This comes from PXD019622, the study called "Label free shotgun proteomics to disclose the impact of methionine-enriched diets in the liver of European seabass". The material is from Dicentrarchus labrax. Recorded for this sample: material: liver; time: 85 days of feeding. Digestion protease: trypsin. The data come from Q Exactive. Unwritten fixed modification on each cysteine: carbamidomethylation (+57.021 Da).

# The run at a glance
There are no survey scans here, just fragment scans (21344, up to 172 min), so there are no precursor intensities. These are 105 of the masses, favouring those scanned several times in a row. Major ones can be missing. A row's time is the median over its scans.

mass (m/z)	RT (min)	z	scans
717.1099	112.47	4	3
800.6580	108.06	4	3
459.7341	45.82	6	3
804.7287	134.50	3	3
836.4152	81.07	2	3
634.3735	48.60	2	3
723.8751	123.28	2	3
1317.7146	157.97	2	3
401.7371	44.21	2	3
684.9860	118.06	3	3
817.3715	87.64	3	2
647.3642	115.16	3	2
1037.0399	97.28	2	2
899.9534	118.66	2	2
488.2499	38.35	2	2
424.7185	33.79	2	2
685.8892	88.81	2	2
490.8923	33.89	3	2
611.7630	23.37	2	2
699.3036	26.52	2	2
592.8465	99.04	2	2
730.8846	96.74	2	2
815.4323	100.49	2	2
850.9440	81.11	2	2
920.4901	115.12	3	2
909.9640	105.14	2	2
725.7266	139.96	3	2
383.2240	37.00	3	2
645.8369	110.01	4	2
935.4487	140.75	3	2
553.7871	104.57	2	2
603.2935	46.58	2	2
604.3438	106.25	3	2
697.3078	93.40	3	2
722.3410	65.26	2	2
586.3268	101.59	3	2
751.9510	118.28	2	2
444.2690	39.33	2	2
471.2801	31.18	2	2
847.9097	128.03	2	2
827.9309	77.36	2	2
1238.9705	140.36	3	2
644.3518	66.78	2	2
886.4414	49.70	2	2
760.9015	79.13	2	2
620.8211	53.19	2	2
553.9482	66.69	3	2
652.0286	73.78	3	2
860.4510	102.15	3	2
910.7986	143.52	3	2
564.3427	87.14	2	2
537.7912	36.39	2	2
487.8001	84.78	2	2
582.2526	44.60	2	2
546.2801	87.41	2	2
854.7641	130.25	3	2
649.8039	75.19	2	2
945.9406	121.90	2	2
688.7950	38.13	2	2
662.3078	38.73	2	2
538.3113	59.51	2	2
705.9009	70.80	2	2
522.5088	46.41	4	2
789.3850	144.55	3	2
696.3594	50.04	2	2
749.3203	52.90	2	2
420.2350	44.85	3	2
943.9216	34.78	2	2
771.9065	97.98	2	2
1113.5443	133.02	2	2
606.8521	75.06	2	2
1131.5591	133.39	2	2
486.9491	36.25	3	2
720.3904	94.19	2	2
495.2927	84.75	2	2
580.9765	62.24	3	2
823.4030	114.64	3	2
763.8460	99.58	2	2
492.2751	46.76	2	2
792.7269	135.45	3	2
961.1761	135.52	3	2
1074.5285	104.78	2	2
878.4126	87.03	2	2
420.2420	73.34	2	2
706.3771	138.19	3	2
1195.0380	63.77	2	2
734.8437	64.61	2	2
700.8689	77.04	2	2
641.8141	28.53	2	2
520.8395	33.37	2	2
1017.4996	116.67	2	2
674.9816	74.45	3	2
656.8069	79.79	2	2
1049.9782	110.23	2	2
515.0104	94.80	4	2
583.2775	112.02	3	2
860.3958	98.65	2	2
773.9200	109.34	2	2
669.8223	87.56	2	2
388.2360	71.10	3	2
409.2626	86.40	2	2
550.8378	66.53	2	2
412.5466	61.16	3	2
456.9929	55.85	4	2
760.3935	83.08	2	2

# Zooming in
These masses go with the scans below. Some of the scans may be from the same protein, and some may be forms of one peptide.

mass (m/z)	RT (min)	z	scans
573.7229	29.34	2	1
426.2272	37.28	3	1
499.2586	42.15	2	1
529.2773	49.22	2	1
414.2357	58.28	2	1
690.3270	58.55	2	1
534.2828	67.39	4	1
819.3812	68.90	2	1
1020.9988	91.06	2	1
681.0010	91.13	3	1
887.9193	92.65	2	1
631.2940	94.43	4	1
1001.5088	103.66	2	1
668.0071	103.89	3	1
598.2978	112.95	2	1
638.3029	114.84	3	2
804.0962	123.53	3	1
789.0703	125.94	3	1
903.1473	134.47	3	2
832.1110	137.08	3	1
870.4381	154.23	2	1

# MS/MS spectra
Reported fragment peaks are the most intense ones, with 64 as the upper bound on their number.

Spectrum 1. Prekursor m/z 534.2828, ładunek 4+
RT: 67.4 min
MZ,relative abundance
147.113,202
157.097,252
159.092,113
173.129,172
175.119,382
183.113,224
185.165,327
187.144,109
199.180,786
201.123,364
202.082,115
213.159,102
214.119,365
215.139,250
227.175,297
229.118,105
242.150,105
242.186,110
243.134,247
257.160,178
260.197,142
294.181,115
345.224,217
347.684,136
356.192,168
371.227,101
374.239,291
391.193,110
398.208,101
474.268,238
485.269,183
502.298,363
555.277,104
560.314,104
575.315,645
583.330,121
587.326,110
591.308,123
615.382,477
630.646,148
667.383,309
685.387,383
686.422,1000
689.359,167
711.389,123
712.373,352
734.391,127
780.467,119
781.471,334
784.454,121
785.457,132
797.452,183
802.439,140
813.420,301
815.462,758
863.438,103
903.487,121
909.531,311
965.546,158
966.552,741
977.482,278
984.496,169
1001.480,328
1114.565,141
Candidates:
1. ILEVNNHSLLGMTHTEAVR, 99%
Source protein: Protein scribble homolog (A0A8C4F9Y3)
Matched peaks: a2 (199.18), y5 (575.32), y1 (175.12), y6 (712.37), y9 (1001.48), y7 (813.42), b2 (227.18), y4 (474.27), y3 (345.22), y2-NH3 (257.16), y10 (1114.57), y6-H2O^2+ (347.68), int. SLLG (371.23), y7-H2O^2+ (398.21)

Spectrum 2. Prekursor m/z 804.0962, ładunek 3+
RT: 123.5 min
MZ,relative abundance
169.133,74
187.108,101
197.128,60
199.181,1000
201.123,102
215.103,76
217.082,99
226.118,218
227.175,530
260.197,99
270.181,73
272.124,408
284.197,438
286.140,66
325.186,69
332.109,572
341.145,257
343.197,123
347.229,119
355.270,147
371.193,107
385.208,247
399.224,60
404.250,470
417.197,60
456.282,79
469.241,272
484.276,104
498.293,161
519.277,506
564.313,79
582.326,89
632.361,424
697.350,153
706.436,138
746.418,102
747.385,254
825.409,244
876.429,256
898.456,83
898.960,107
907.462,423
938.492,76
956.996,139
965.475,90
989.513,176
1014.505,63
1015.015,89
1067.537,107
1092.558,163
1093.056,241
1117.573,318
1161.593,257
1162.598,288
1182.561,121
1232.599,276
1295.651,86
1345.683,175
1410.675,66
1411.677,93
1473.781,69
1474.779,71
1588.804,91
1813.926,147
Candidates:
1. ILGVDVPQDKLDGALEDLN[Deamidated]GSLK, 99%
Source protein: glutathione transferase (gstt1b, A0A8P4KIW5)
Matched peaks: a2 (199.18), b2 (227.18), y5 (519.28), y4 (404.25), b3 (284.20), y6 (632.36), y17^2+ (907.46), int. GVD (272.12), y11 (1117.57), y12 (1232.60), int. PQDK (469.24), int. PQD (341.15), y8 (876.43), y7 (747.39), int. LGVD (385.21), y21^2+ iso1 (1093.06), int. PQ (226.12), y9 (989.51), y13 (1345.68), y21^2+ (1092.56), b5 (498.29), int. PQDKLD (697.35), y17 (1813.93), y18^2+ (957.00), y3 (347.23), b21-NH3^2+ (1067.54), int. GVDV (371.19), y17-H2O^2+ iso1 (898.96), int. SL (201.12), int. VD-CO (187.11), y2 (260.20), y15 (1588.80), int. PQDKL (582.33), y19^2+ iso1 (1015.02), y17-H2O^2+ (898.46), int. VD (215.10), int. VP-CO (169.13), int. LGV (270.18), y14 iso1 (1474.78), int. VPQ (325.19), y14 (1473.78), int. LDG (286.14), y19^2+ (1014.51), int. VP (197.13)

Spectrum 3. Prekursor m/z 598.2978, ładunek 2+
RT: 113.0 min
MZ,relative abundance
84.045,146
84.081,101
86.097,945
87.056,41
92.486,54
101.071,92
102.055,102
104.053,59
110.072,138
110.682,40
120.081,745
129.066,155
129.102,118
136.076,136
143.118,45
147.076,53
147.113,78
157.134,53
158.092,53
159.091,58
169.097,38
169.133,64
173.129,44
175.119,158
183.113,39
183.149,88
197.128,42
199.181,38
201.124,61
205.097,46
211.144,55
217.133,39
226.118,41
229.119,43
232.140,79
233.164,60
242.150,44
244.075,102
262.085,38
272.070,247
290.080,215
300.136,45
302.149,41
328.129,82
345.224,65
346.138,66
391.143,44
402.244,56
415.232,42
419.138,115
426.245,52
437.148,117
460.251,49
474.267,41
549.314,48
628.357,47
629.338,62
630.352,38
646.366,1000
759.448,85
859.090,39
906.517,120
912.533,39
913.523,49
Candidates:
1. ECFIPFGIGR, 99%
Source protein: Cytochrome P450 2U1 (cyp2u1, A0A8C4ESN2)
Matched peaks: y6 (646.37), immonium L/I (86.10), immonium F (120.08), b2-H2O (272.07), b2 (290.08), y1 (175.12), immonium E-H2O (84.05), y8 (906.52), b3 (437.15), b3-H2O (419.14), a1 (102.06), int. IP-CO (183.15), y7 (759.45), y2 (232.14), y3 (345.22), y6-NH3 (629.34), y4 (402.24), int. IP (211.14), y1-NH3 (158.09), y5 (549.31), int. FG (205.10), int. IPFG (415.23), int. PFG (302.15), a2 (262.09)

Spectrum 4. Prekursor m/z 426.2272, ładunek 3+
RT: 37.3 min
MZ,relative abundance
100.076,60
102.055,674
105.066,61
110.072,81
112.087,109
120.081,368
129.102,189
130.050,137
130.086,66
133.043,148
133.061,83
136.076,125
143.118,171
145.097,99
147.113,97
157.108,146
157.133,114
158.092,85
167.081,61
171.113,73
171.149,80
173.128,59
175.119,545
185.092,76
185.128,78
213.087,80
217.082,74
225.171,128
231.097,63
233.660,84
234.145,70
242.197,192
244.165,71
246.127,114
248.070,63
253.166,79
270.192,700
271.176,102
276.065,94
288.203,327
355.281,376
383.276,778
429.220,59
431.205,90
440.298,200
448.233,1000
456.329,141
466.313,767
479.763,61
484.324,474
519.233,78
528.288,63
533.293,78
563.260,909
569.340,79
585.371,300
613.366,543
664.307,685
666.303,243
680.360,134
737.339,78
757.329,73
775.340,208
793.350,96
Candidates:
1. RLLTETDCLR, 99%
Source protein: 3-hydroxyanthranilate 3,4-dioxygenase (HAAO, A0A8C4GEC1)
Matched peaks: y3 (448.23), y4 (563.26), b3 (383.28), b4-H2O (466.31), b2 (270.19), y5 (664.31), immonium E (102.06), y1 (175.12), b5 (613.37), b4 (484.32), a3 (355.28), y2 (288.20), a5 (585.37), y6-H2O (775.34), a2 (242.20), immonium C(cam) (133.04), y1-H2O (157.11), a4 (456.33), immonium R-NH3 (112.09), y2-NH3 (271.18), y6 (793.35), int. DC (276.07), y3-NH3 (431.21), y1-NH3 (158.09), b4-H2O^2+ (233.66), int. TE-H2O (213.09), b2-NH3 (253.17), int. TD (217.08), int. TE (231.10), int. DC-CO (248.07)

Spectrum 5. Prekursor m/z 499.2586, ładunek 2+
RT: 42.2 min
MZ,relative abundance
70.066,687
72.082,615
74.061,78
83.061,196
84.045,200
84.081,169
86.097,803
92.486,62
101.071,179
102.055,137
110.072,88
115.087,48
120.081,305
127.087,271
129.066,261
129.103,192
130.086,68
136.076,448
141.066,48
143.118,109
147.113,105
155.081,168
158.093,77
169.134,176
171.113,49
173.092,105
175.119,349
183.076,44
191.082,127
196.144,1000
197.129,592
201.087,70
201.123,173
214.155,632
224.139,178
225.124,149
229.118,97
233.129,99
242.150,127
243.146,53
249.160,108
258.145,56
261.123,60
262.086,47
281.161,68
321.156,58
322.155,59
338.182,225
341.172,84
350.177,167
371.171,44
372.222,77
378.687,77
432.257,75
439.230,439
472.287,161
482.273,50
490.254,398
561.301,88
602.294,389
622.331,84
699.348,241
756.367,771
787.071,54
Candidates:
1. QIGPYTYR, 99%
Source protein: Lysosome membrane protein 2 (scarb2a, A0A8C4DEG6)
Matched peaks: immonium L/I (86.10), y6 (756.37), immonium P (70.07), a2 (214.16), immonium Y (136.08), y3 (439.23), parent-H2O^2+ (490.25), y4 (602.29), y1 (175.12), int. GP-CO (127.09), y5 (699.35), y2 (338.18), immonium Q-NH3 (84.05), a1 (101.07), b2-H2O (224.14), int. GP (155.08), y5^2+ (350.18), b2-NH3 (225.12), b2 (242.15), int. IG-CO (143.12), int. PY-CO (233.13), y5-H2O^2+ (341.17), immonium T (74.06), y6^2+ (378.69), y1-NH3 (158.09), b3-H2O (281.16), int. PY (261.12), y2-NH3 (321.16), int. IG (171.11)

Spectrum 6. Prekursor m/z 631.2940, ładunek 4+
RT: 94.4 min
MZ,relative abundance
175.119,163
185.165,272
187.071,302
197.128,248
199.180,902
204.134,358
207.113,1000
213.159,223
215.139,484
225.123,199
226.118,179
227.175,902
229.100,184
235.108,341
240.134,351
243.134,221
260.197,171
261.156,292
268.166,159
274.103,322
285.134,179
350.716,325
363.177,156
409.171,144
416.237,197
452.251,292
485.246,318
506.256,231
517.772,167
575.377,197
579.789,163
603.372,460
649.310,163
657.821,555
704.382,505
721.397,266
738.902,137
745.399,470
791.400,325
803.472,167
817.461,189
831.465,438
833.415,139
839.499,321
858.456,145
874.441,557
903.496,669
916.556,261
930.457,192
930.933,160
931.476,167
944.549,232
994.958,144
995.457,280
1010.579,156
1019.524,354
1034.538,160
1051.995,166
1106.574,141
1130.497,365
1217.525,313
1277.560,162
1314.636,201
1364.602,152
Candidates:
1. FSGELEDVSREDFHELFSGHGK, 90%
Source protein: Small RNA binding exonuclease protection factor La (ssb, A0A8C4IQ95)
Matched peaks: a2 (207.11), y8 (874.44), y7 (745.40), y2 (204.13), b2 (235.11), y5 (485.25), y17^2+ iso1 (995.46), y9^2+ (506.26), y10^2+ (579.79), b12 (1364.60), y17^2+ (994.96)

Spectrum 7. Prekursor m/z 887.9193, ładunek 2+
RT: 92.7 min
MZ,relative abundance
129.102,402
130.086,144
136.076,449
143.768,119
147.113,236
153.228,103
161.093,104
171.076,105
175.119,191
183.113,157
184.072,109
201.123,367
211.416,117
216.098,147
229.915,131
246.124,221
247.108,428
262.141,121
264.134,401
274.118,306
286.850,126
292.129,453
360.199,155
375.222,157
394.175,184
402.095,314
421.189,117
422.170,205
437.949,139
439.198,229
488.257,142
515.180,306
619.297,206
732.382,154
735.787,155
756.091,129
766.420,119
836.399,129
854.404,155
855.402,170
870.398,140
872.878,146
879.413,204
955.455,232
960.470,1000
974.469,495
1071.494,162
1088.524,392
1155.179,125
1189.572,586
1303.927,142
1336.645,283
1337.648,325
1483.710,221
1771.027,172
Candidates:
1. QYFFTQGGNLMQQGR, 99%
Source protein: DCC-interacting protein 13-alpha (appl1, A0A8C4DDM4)
Matched peaks: y9 (960.47), y11 (1189.57), b2 (292.13), immonium Y (136.08), a2 (264.13), y10 (1088.52), y12 iso1 (1337.65), b2-H2O (274.12), y12 (1336.65), b3 (439.20), y13 (1483.71), y5 (619.30), b3-NH3 (422.17), parent-NH3^2+ (879.41), y1 (175.12), y10-NH3 (1071.49), y3 (360.20), y6 (732.38), y4 (488.26), b3-H2O (421.19)

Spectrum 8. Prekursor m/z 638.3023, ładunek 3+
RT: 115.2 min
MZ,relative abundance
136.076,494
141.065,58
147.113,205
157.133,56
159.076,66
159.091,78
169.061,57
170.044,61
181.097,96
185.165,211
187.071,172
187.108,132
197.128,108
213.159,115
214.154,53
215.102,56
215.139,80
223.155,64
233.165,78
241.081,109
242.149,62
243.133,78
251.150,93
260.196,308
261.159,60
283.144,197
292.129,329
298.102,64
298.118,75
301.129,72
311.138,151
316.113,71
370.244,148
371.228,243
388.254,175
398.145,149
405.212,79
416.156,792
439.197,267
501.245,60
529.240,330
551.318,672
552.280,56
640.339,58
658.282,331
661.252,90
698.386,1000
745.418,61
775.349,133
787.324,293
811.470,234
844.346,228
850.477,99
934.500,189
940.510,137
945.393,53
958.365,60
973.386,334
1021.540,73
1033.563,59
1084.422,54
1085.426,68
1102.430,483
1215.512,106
Candidates:
1. DYHIEEGEELFYQLK, 99%
Source protein: 3-hydroxyanthranilate 3,4-dioxygenase (HAAO, A0A8C4GEC1)
Matched peaks: y5 (698.39), b3 (416.16), y4 (551.32), immonium Y (136.08), b9 (1102.43), b8 (973.39), b5 (658.28), b4 (529.24), int. YQ (292.13), y2 (260.20), b6 (787.32), int. FYQ (439.20), y3-NH3 (371.23), y6 (811.47), b7 (844.35), y1 (147.11), int. FY-CO (283.14), y3 (388.25), int. EG (187.07), int. FY (311.14), b3-H2O (398.15), y3-H2O (370.24), y7 (940.51), b10 (1215.51), int. HI (251.15), int. IE-CO (215.14), int. YQL (405.21), int. IE (243.13), int. LF-CO (233.17), int. YH (301.13), int. EEG (316.11), b9-H2O iso1 (1085.43), int. EG-CO (159.08), int. HI-CO (223.16), int. EEG-H2O (298.10), int. QL (242.15), a4 (501.25), int. LF (261.16), int. EG-H2O (169.06), int. LFYQ (552.28), b9-H2O (1084.42), int. QL-CO (214.15), a8 (945.39)

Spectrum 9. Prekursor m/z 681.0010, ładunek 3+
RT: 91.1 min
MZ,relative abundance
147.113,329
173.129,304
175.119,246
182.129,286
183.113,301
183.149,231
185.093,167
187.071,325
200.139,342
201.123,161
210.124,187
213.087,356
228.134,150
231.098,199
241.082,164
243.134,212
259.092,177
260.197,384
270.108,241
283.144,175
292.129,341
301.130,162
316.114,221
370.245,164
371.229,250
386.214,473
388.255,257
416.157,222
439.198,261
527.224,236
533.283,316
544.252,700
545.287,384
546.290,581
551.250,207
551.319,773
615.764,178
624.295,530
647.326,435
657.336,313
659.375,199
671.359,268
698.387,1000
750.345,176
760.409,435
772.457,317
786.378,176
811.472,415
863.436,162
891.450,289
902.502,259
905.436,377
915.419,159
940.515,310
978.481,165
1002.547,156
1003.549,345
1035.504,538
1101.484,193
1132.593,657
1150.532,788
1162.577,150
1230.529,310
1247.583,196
Compared with scan 8, the neutral mass is about 128.10 Da heavier. Recurring here: that scan's y1, y2, y3, y4, y5, y6 and y7. Shifted by that mass: scan 8's b3 to 544.25 (b4 here), b4 to 657.34 (b5 here), b5 to 786.38 (b6 here), b6 to 915.42 (b7 here), b8 to 1101.48 (b9 here).
Candidates:
1. KDYHIEEGEELFYQLK, 99%
Source protein: 3-hydroxyanthranilate 3,4-dioxygenase (HAAO, A0A8C4GEC1)
Matched peaks: y5 (698.39), y4 (551.32), b4 (544.25), y6 (811.47), y2 (260.20), y1 (147.11), b5 (657.34), b10 (1230.53), y7 (940.52), int. FYQ (439.20), y3 (388.26), y3-NH3 (371.23), b4-NH3 (527.22), int. DYH (416.16), int. EEG (316.11), b9^2+ (551.25), b9 (1101.48), b10^2+ (615.76), b6 (786.38), y3-H2O (370.25), b7 (915.42)

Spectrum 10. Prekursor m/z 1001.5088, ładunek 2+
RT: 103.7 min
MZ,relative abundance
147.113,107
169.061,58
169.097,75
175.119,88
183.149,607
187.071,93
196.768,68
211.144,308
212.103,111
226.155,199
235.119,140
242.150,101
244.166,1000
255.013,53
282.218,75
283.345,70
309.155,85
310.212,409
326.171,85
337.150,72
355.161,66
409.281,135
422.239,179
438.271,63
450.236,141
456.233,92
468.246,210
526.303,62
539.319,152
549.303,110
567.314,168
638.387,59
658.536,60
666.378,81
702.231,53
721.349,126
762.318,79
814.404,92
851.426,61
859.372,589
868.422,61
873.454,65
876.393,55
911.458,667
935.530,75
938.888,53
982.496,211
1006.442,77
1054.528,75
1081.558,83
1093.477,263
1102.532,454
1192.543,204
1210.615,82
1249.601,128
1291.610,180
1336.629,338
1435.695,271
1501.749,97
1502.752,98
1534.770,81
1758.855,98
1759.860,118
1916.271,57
Candidates:
1. EGAPIVVSFPHFYQADPK, 99%
Source protein: Lysosome membrane protein 2 (scarb2a, A0A8C4DEG6)
Matched peaks: y2 (244.17), y9 (1102.53), int. PIV (310.21), y11 (1336.63), y12 (1435.70), b5 (468.25), y2-H2O (226.16), b6 (567.31), a6 (539.32), b5-H2O (450.24), int. PIVV (409.28), y10 (1249.60), y6 (721.35), b16 iso1 (1759.86), b6-H2O (549.30), y1 (147.11), b16 (1758.86), b2 (187.07), y13 (1534.77), b7 (666.38), b4-H2O (337.15), b4 (355.16), y7 (868.42), a7 (638.39), b2-H2O (169.06)

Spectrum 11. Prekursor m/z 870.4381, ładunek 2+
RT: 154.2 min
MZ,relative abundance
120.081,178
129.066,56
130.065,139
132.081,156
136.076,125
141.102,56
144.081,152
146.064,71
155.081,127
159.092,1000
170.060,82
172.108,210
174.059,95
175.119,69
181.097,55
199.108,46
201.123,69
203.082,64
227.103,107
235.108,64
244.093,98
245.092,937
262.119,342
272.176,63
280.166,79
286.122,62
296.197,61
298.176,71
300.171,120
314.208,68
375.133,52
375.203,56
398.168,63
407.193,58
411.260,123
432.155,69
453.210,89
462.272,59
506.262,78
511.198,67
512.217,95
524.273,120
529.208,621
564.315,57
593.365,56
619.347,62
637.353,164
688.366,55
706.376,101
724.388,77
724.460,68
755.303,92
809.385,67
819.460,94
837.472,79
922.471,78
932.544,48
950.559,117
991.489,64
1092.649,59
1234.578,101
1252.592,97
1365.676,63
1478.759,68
Candidates: no peptide assigned

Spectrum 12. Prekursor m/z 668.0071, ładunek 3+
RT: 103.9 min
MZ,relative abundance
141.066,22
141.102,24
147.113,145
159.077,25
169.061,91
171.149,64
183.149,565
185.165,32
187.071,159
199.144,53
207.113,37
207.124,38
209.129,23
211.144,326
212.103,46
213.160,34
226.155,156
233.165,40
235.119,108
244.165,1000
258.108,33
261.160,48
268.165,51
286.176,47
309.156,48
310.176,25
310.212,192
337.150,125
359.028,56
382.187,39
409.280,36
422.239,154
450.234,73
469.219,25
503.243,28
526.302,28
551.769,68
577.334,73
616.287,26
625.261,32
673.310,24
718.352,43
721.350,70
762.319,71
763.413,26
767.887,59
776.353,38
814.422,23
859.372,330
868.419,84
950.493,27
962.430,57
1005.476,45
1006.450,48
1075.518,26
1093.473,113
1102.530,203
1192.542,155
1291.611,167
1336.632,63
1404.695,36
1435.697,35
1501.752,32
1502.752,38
The same neutral mass as scan 10, in a different charge state and at about the same time. Recurring here: scan 10's b2, y1, y2, y6, y7, y9, y11 and y12.
Candidates:
1. EGAPIVVSFPHFYQADPK, 99%
Source protein: Lysosome membrane protein 2 (scarb2a, A0A8C4DEG6)
Matched peaks: y2 (244.17), y9 (1102.53), int. PIV (310.21), b2 (187.07), y2-H2O (226.16), y1 (147.11), b4-H2O (337.15), b2-H2O (169.06), y7 (868.42), b5-H2O (450.23), y6 (721.35), y9^2+ (551.77), y11 (1336.63), y13^2+ (767.89), int. VVS-H2O (268.17), int. VVS (286.18), y8 (1005.48), y12^2+ (718.35), int. FPH (382.19), int. PIVV (409.28), y12 (1435.70), b3 (258.11), y8^2+ (503.24), int. SFPH (469.22), a2 (159.08), int. PHFYQ (673.31)

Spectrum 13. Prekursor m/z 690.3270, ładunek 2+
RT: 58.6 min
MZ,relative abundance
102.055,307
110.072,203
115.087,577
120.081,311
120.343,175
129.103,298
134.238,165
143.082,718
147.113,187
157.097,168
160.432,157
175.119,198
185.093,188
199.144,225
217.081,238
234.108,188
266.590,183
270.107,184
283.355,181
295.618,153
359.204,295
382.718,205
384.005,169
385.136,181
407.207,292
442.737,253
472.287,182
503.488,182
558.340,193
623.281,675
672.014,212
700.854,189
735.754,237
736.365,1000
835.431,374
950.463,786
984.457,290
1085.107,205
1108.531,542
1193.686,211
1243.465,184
Candidates:
1. AAESADVISETMR, 99%
Source protein: DCC-interacting protein 13-alpha (appl1, A0A8C4DDM4)
Matched peaks: y6 (736.37), y8 (950.46), b2 (143.08), y5 (623.28), a2 (115.09), y10 (1108.53), y7 (835.43), immonium E (102.06), y3 (407.21), int. ES (217.08), y1 (175.12)

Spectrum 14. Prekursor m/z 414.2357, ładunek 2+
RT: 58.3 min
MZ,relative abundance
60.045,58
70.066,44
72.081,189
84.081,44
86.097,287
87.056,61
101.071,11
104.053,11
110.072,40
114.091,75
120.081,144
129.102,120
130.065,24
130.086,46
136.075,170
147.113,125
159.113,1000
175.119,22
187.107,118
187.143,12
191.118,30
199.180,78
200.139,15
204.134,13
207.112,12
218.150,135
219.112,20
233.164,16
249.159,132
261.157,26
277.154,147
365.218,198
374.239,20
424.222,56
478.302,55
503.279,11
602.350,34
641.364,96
Candidates:
1. SVYIFAK, 99%
Source protein: glutathione transferase (gstt1b, A0A8P4KIW5)
Matched peaks: a2 (159.11), immonium L/I (86.10), y3 (365.22), immonium V (72.08), immonium Y (136.08), int. YI (277.15), immonium F (120.08), y2 (218.15), int. YI-CO (249.16), y1 (147.11), y1-H2O (129.10), b2 (187.11), y5 (641.36), a1 (60.05), int. YIF (424.22), y4 (478.30), y1-NH3 (130.09), immonium K-NH3 (84.08), int. FA-CO (191.12), int. IF (261.16), int. FA (219.11), int. IF-CO (233.16), y2-H2O (200.14)

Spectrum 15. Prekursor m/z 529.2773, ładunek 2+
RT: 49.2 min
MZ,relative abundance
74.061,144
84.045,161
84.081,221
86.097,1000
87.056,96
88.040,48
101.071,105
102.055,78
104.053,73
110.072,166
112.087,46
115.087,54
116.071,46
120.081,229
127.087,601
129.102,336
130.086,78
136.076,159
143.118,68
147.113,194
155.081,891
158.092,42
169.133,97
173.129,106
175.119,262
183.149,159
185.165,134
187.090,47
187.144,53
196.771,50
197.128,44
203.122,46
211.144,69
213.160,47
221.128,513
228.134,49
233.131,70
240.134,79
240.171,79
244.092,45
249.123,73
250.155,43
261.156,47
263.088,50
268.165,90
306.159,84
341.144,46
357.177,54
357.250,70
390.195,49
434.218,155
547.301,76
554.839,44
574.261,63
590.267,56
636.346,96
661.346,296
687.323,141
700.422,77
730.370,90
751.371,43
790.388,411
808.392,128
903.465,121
Candidates:
1. GPIENIQMR, 99%
Source protein: Small RNA binding exonuclease protection factor La (ssb, A0A8C4IQ95)
Matched peaks: immonium L/I (86.10), b2 (155.08), a2 (127.09), y6 (790.39), y5 (661.35), y1 (175.12), immonium E-H2O (84.05), int. PI-CO (183.15), y3 (434.22), y7 (903.47), immonium Q (101.07), immonium N (87.06), b3 (268.17), y2 (306.16), a3 (240.17), immonium E (102.06), y4 (547.30), immonium M (104.05), int. PI (211.14), int. IEN (357.18), int. NI (228.13), immonium R-NH3 (112.09), int. EN (244.09), b3-H2O (250.16), y1-NH3 (158.09)

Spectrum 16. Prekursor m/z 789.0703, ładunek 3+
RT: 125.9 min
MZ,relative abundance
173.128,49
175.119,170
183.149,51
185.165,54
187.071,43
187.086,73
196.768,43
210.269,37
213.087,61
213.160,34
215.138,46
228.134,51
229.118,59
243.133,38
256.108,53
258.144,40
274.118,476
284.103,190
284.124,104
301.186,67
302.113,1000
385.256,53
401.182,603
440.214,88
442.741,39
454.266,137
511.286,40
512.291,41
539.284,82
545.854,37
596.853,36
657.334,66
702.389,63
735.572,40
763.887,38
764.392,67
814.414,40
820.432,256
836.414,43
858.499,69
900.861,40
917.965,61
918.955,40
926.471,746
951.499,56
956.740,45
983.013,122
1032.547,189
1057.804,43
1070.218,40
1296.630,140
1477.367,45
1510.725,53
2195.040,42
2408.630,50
Candidates:
1. DWVIPDLNVPENDRGPYPLR, 99%
Source protein: Cadherin-1 (LOC127376287, A0A8P4KM51)
Matched peaks: b2 (302.11), y16^2+ (926.47), b3 (401.18), a2 (274.12), y14^2+ (820.43), b2-H2O (284.10), y18^2+ (1032.55), y1 (175.12), y11-NH3 (1296.63), y17^2+ (983.01), int. PDLN (440.21), int. PDLNV (539.28), y7 (858.50), y13^2+ iso1 (764.39), y11^2+ (657.33), y6 (702.39), y16-NH3^2+ (917.97), int. PD (213.09), int. DL (229.12), int. VI-CO (185.17), y3 (385.26), int. LN (228.13), y13^2+ (763.89), int. VI (213.16)

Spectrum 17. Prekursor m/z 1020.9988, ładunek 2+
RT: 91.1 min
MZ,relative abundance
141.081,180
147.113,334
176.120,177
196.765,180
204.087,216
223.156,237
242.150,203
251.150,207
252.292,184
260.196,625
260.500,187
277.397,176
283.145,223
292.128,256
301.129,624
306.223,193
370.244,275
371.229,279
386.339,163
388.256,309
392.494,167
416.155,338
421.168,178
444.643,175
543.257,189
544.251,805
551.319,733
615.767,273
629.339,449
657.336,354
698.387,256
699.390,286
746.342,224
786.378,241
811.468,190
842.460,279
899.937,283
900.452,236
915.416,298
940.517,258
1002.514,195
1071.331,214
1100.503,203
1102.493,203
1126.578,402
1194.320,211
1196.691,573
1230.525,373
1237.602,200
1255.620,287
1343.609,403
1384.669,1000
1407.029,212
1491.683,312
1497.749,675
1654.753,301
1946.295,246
The same neutral mass as scan 9, in a different charge state and at about the same time. Shared peaks include that scan's b10^2+, y1, y2, y3, y4, y5, y6 and y7.
Candidates:
1. KDYHIEEGEELFYQLK, 99%
Source protein: 3-hydroxyanthranilate 3,4-dioxygenase (HAAO, A0A8C4GEC1)
Matched peaks: y11 (1384.67), b4 (544.25), y4 (551.32), y12 (1497.75), y2 (260.20), int. YH (301.13), a5 (629.34), b11 (1343.61), y9 (1126.58), b10 (1230.53), b5 (657.34), int. DYH (416.16), y1 (147.11), y3 (388.26), b7 (915.42), y10 (1255.62), y3-NH3 (371.23), y3-H2O (370.24), b10^2+ (615.77), y7 (940.52), int. YQ (292.13), y5 (698.39), b6 (786.38), int. HI-CO (223.16), int. HI (251.15), int. QL (242.15), y10-H2O (1237.60), y6 (811.47), int. YHIE (543.26)

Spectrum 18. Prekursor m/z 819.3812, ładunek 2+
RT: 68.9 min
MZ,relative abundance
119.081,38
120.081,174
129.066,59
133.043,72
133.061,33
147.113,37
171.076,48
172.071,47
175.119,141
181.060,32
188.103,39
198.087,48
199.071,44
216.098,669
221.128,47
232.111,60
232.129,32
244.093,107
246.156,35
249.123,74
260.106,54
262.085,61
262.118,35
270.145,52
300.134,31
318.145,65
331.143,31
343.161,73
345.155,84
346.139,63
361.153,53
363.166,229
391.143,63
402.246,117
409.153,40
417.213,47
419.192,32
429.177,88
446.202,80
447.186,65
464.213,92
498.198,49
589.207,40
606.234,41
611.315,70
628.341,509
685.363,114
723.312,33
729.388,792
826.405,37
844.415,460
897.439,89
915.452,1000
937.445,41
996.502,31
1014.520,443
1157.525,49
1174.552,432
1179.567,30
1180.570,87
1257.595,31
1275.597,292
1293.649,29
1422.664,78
Candidates:
1. TNFTCVADTPENLR, 99%
Source protein: LIM and SH3 domain protein 1 (lasp1, A0A8P4G6J3)
Matched peaks: y8 (915.45), y6 (729.39), b2 (216.10), y5 (628.34), y7 (844.42), y9 (1014.52), y10 (1174.55), y11 (1275.60), b3 (363.17), immonium F (120.08), y1 (175.12), y3 (402.25), int. EN (244.09), b4 (464.21), y8-H2O (897.44), b3-H2O (345.16), b4-H2O (446.20), y12 (1422.66), int. FT (249.12), immonium C(cam) (133.04), y5-NH3 (611.32), b4-NH3 (447.19), int. FTC-H2O (391.14), b3-NH3 (346.14), int. TC (262.09), int. CV-CO (232.11), int. CV (260.11), int. TCV (361.15), y10-NH3 (1157.53), b2-H2O (198.09), int. FT-CO (221.13), b2-NH3 (199.07), b5-H2O (606.23), int. FTC (409.15), a2 (188.10), y7-H2O (826.41), int. NF (262.12), b6 (723.31), int. CVA (331.14), y9-H2O (996.50), y11-H2O (1257.60)

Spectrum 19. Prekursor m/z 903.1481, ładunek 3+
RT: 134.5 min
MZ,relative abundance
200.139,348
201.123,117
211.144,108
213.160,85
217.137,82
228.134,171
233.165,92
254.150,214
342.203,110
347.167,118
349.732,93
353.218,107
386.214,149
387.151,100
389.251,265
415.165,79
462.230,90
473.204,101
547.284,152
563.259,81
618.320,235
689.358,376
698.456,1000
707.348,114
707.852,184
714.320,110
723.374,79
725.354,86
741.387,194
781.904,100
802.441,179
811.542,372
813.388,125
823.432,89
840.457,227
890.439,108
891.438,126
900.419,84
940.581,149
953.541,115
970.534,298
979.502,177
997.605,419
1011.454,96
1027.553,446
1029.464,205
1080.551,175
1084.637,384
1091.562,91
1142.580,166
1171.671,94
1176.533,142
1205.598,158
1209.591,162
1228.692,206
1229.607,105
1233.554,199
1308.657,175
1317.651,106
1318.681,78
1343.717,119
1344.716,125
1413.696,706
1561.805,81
Candidates: unassigned

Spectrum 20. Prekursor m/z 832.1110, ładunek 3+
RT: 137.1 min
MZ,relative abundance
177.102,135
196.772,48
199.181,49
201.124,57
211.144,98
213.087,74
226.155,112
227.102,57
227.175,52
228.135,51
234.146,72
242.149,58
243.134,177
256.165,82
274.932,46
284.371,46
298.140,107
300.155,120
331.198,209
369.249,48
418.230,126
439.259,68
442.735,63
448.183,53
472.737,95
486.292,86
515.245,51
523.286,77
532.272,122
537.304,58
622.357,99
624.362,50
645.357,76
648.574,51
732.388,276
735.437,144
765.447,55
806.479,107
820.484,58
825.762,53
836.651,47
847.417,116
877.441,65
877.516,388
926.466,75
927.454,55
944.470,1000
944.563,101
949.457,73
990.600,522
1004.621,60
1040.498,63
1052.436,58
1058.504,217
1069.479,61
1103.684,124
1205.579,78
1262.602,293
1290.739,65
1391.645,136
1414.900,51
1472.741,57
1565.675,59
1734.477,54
Candidates:
1. LPKPEAVAALLEGFNPDSLNSPSK, 99%
Source protein: Protein scribble homolog (A0A8C4F9Y3)
Matched peaks: y9 (944.47), b10 (990.60), b9 (877.52), y12 (1262.60), y7 (732.39), y10 (1058.50), y3 (331.20), int. LE (243.13), b7 (735.44), y13 (1391.65), y4 (418.23), b11 (1103.68), y5 (532.27), int. EAV (300.16), y8 (847.42), int. PK (226.16), int. PEA (298.14), b8 (806.48), int. PKPEAV (622.36), b2 (211.14), y9^2+ (472.74), int. AAL (256.17), y11 (1205.58), int. PKPEA (523.29), y6 (645.36), y9-H2O (926.47), int. PD (213.09), y2 (234.15), b9^2+ (439.26), y10-H2O (1040.50), int. AVA (242.15), int. SL (201.12), int. PE (227.10), int. EGFN (448.18), int. LL (227.18), int. LN (228.14), y5-NH3 (515.25), int. LL-CO (199.18), int. AALL (369.25)

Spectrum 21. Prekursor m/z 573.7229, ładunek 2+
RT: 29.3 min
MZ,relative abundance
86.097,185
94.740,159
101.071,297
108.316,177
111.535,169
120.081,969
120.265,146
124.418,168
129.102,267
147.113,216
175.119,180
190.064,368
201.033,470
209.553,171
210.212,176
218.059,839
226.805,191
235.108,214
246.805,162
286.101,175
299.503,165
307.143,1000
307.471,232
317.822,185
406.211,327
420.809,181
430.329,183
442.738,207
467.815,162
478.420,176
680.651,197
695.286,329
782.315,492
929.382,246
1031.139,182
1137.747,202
Candidates:
1. GCFSCEVCK, 99%
Source protein: LIM and SH3 domain protein 1 (lasp1, A0A8P4G6J3)
Matched peaks: y2 (307.14), immonium F (120.08), b2 (218.06), y6 (782.32), a2 (190.06), y5 (695.29), y3 (406.21), y1-H2O (129.10), y7 (929.38), y1 (147.11), int. FS (235.11)

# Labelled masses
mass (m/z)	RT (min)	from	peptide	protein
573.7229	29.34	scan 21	GCFSCEVCK	lasp1
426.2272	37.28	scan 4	RLLTETDCLR	HAAO
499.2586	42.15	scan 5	QIGPYTYR	scarb2a
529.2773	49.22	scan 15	GPIENIQMR	ssb
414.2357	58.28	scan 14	SVYIFAK	gstt1b
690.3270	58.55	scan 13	AAESADVISETMR	appl1
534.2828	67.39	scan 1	ILEVNNHSLLGMTHTEAVR	Protein scribble homolog (A0A8C4F9Y3)
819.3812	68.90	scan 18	TNFTCVADTPENLR	lasp1
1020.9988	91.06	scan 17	KDYHIEEGEELFYQLK	HAAO
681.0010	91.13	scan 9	KDYHIEEGEELFYQLK	HAAO
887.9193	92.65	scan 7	QYFFTQGGNLMQQGR	appl1
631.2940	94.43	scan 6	FSGELEDVSREDFHELFSGHGK	ssb
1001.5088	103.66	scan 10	EGAPIVVSFPHFYQADPK	scarb2a
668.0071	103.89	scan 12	EGAPIVVSFPHFYQADPK	scarb2a
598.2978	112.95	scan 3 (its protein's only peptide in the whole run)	ECFIPFGIGR	cyp2u1 (rests on one peptide)
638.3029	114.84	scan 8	DYHIEEGEELFYQLK	HAAO
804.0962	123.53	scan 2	ILGVDVPQDKLDGALEDLN[Deamidated]GSLK	gstt1b
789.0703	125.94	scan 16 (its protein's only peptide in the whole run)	DWVIPDLNVPENDRGPYPLR	Cadherin-1 (A0A8P4KM51) (rests on one peptide)
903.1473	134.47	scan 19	unlabelled	-
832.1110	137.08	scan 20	LPKPEAVAALLEGFNPDSLNSPSK	Protein scribble homolog (A0A8C4F9Y3)
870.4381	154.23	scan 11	unlabelled	-

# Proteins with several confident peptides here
- Scans 1 and 20: 2 peptides of Protein scribble homolog (A0A8C4F9Y3). These scans cover residues 632-655 and 1141-1159 of its 1765 residues.
- Scans 2 and 14: 2 peptides of glutathione transferase (gstt1b, A0A8P4KIW5). These scans cover residues 16-22 and 123-145 of its 241 residues.
- Scans 4, 8, 9 and 17: 3 peptides of 3-hydroxyanthranilate 3,4-dioxygenase (HAAO, A0A8C4GEC1). These scans cover residues 47-62 and 111-120 of its 287 residues.
- Scans 5, 10 and 12: 2 peptides of Lysosome membrane protein 2 (scarb2a, A0A8C4DEG6). These scans cover residues 87-94 and 338-355 of its 530 residues.
- Scans 6 and 15: 2 peptides of Small RNA binding exonuclease protection factor La (ssb, A0A8C4IQ95). These scans cover residues 133-141 and 236-257 of its 398 residues.
- Scans 7 and 13: 2 peptides of DCC-interacting protein 13-alpha (appl1, A0A8C4DDM4). These scans cover residues 301-315 and 513-525 of its 708 residues.
- Scans 18 and 21: 2 peptides of LIM and SH3 domain protein 1 (lasp1, A0A8P4G6J3). These scans cover residues 28-36 and 60-73 of its 233 residues.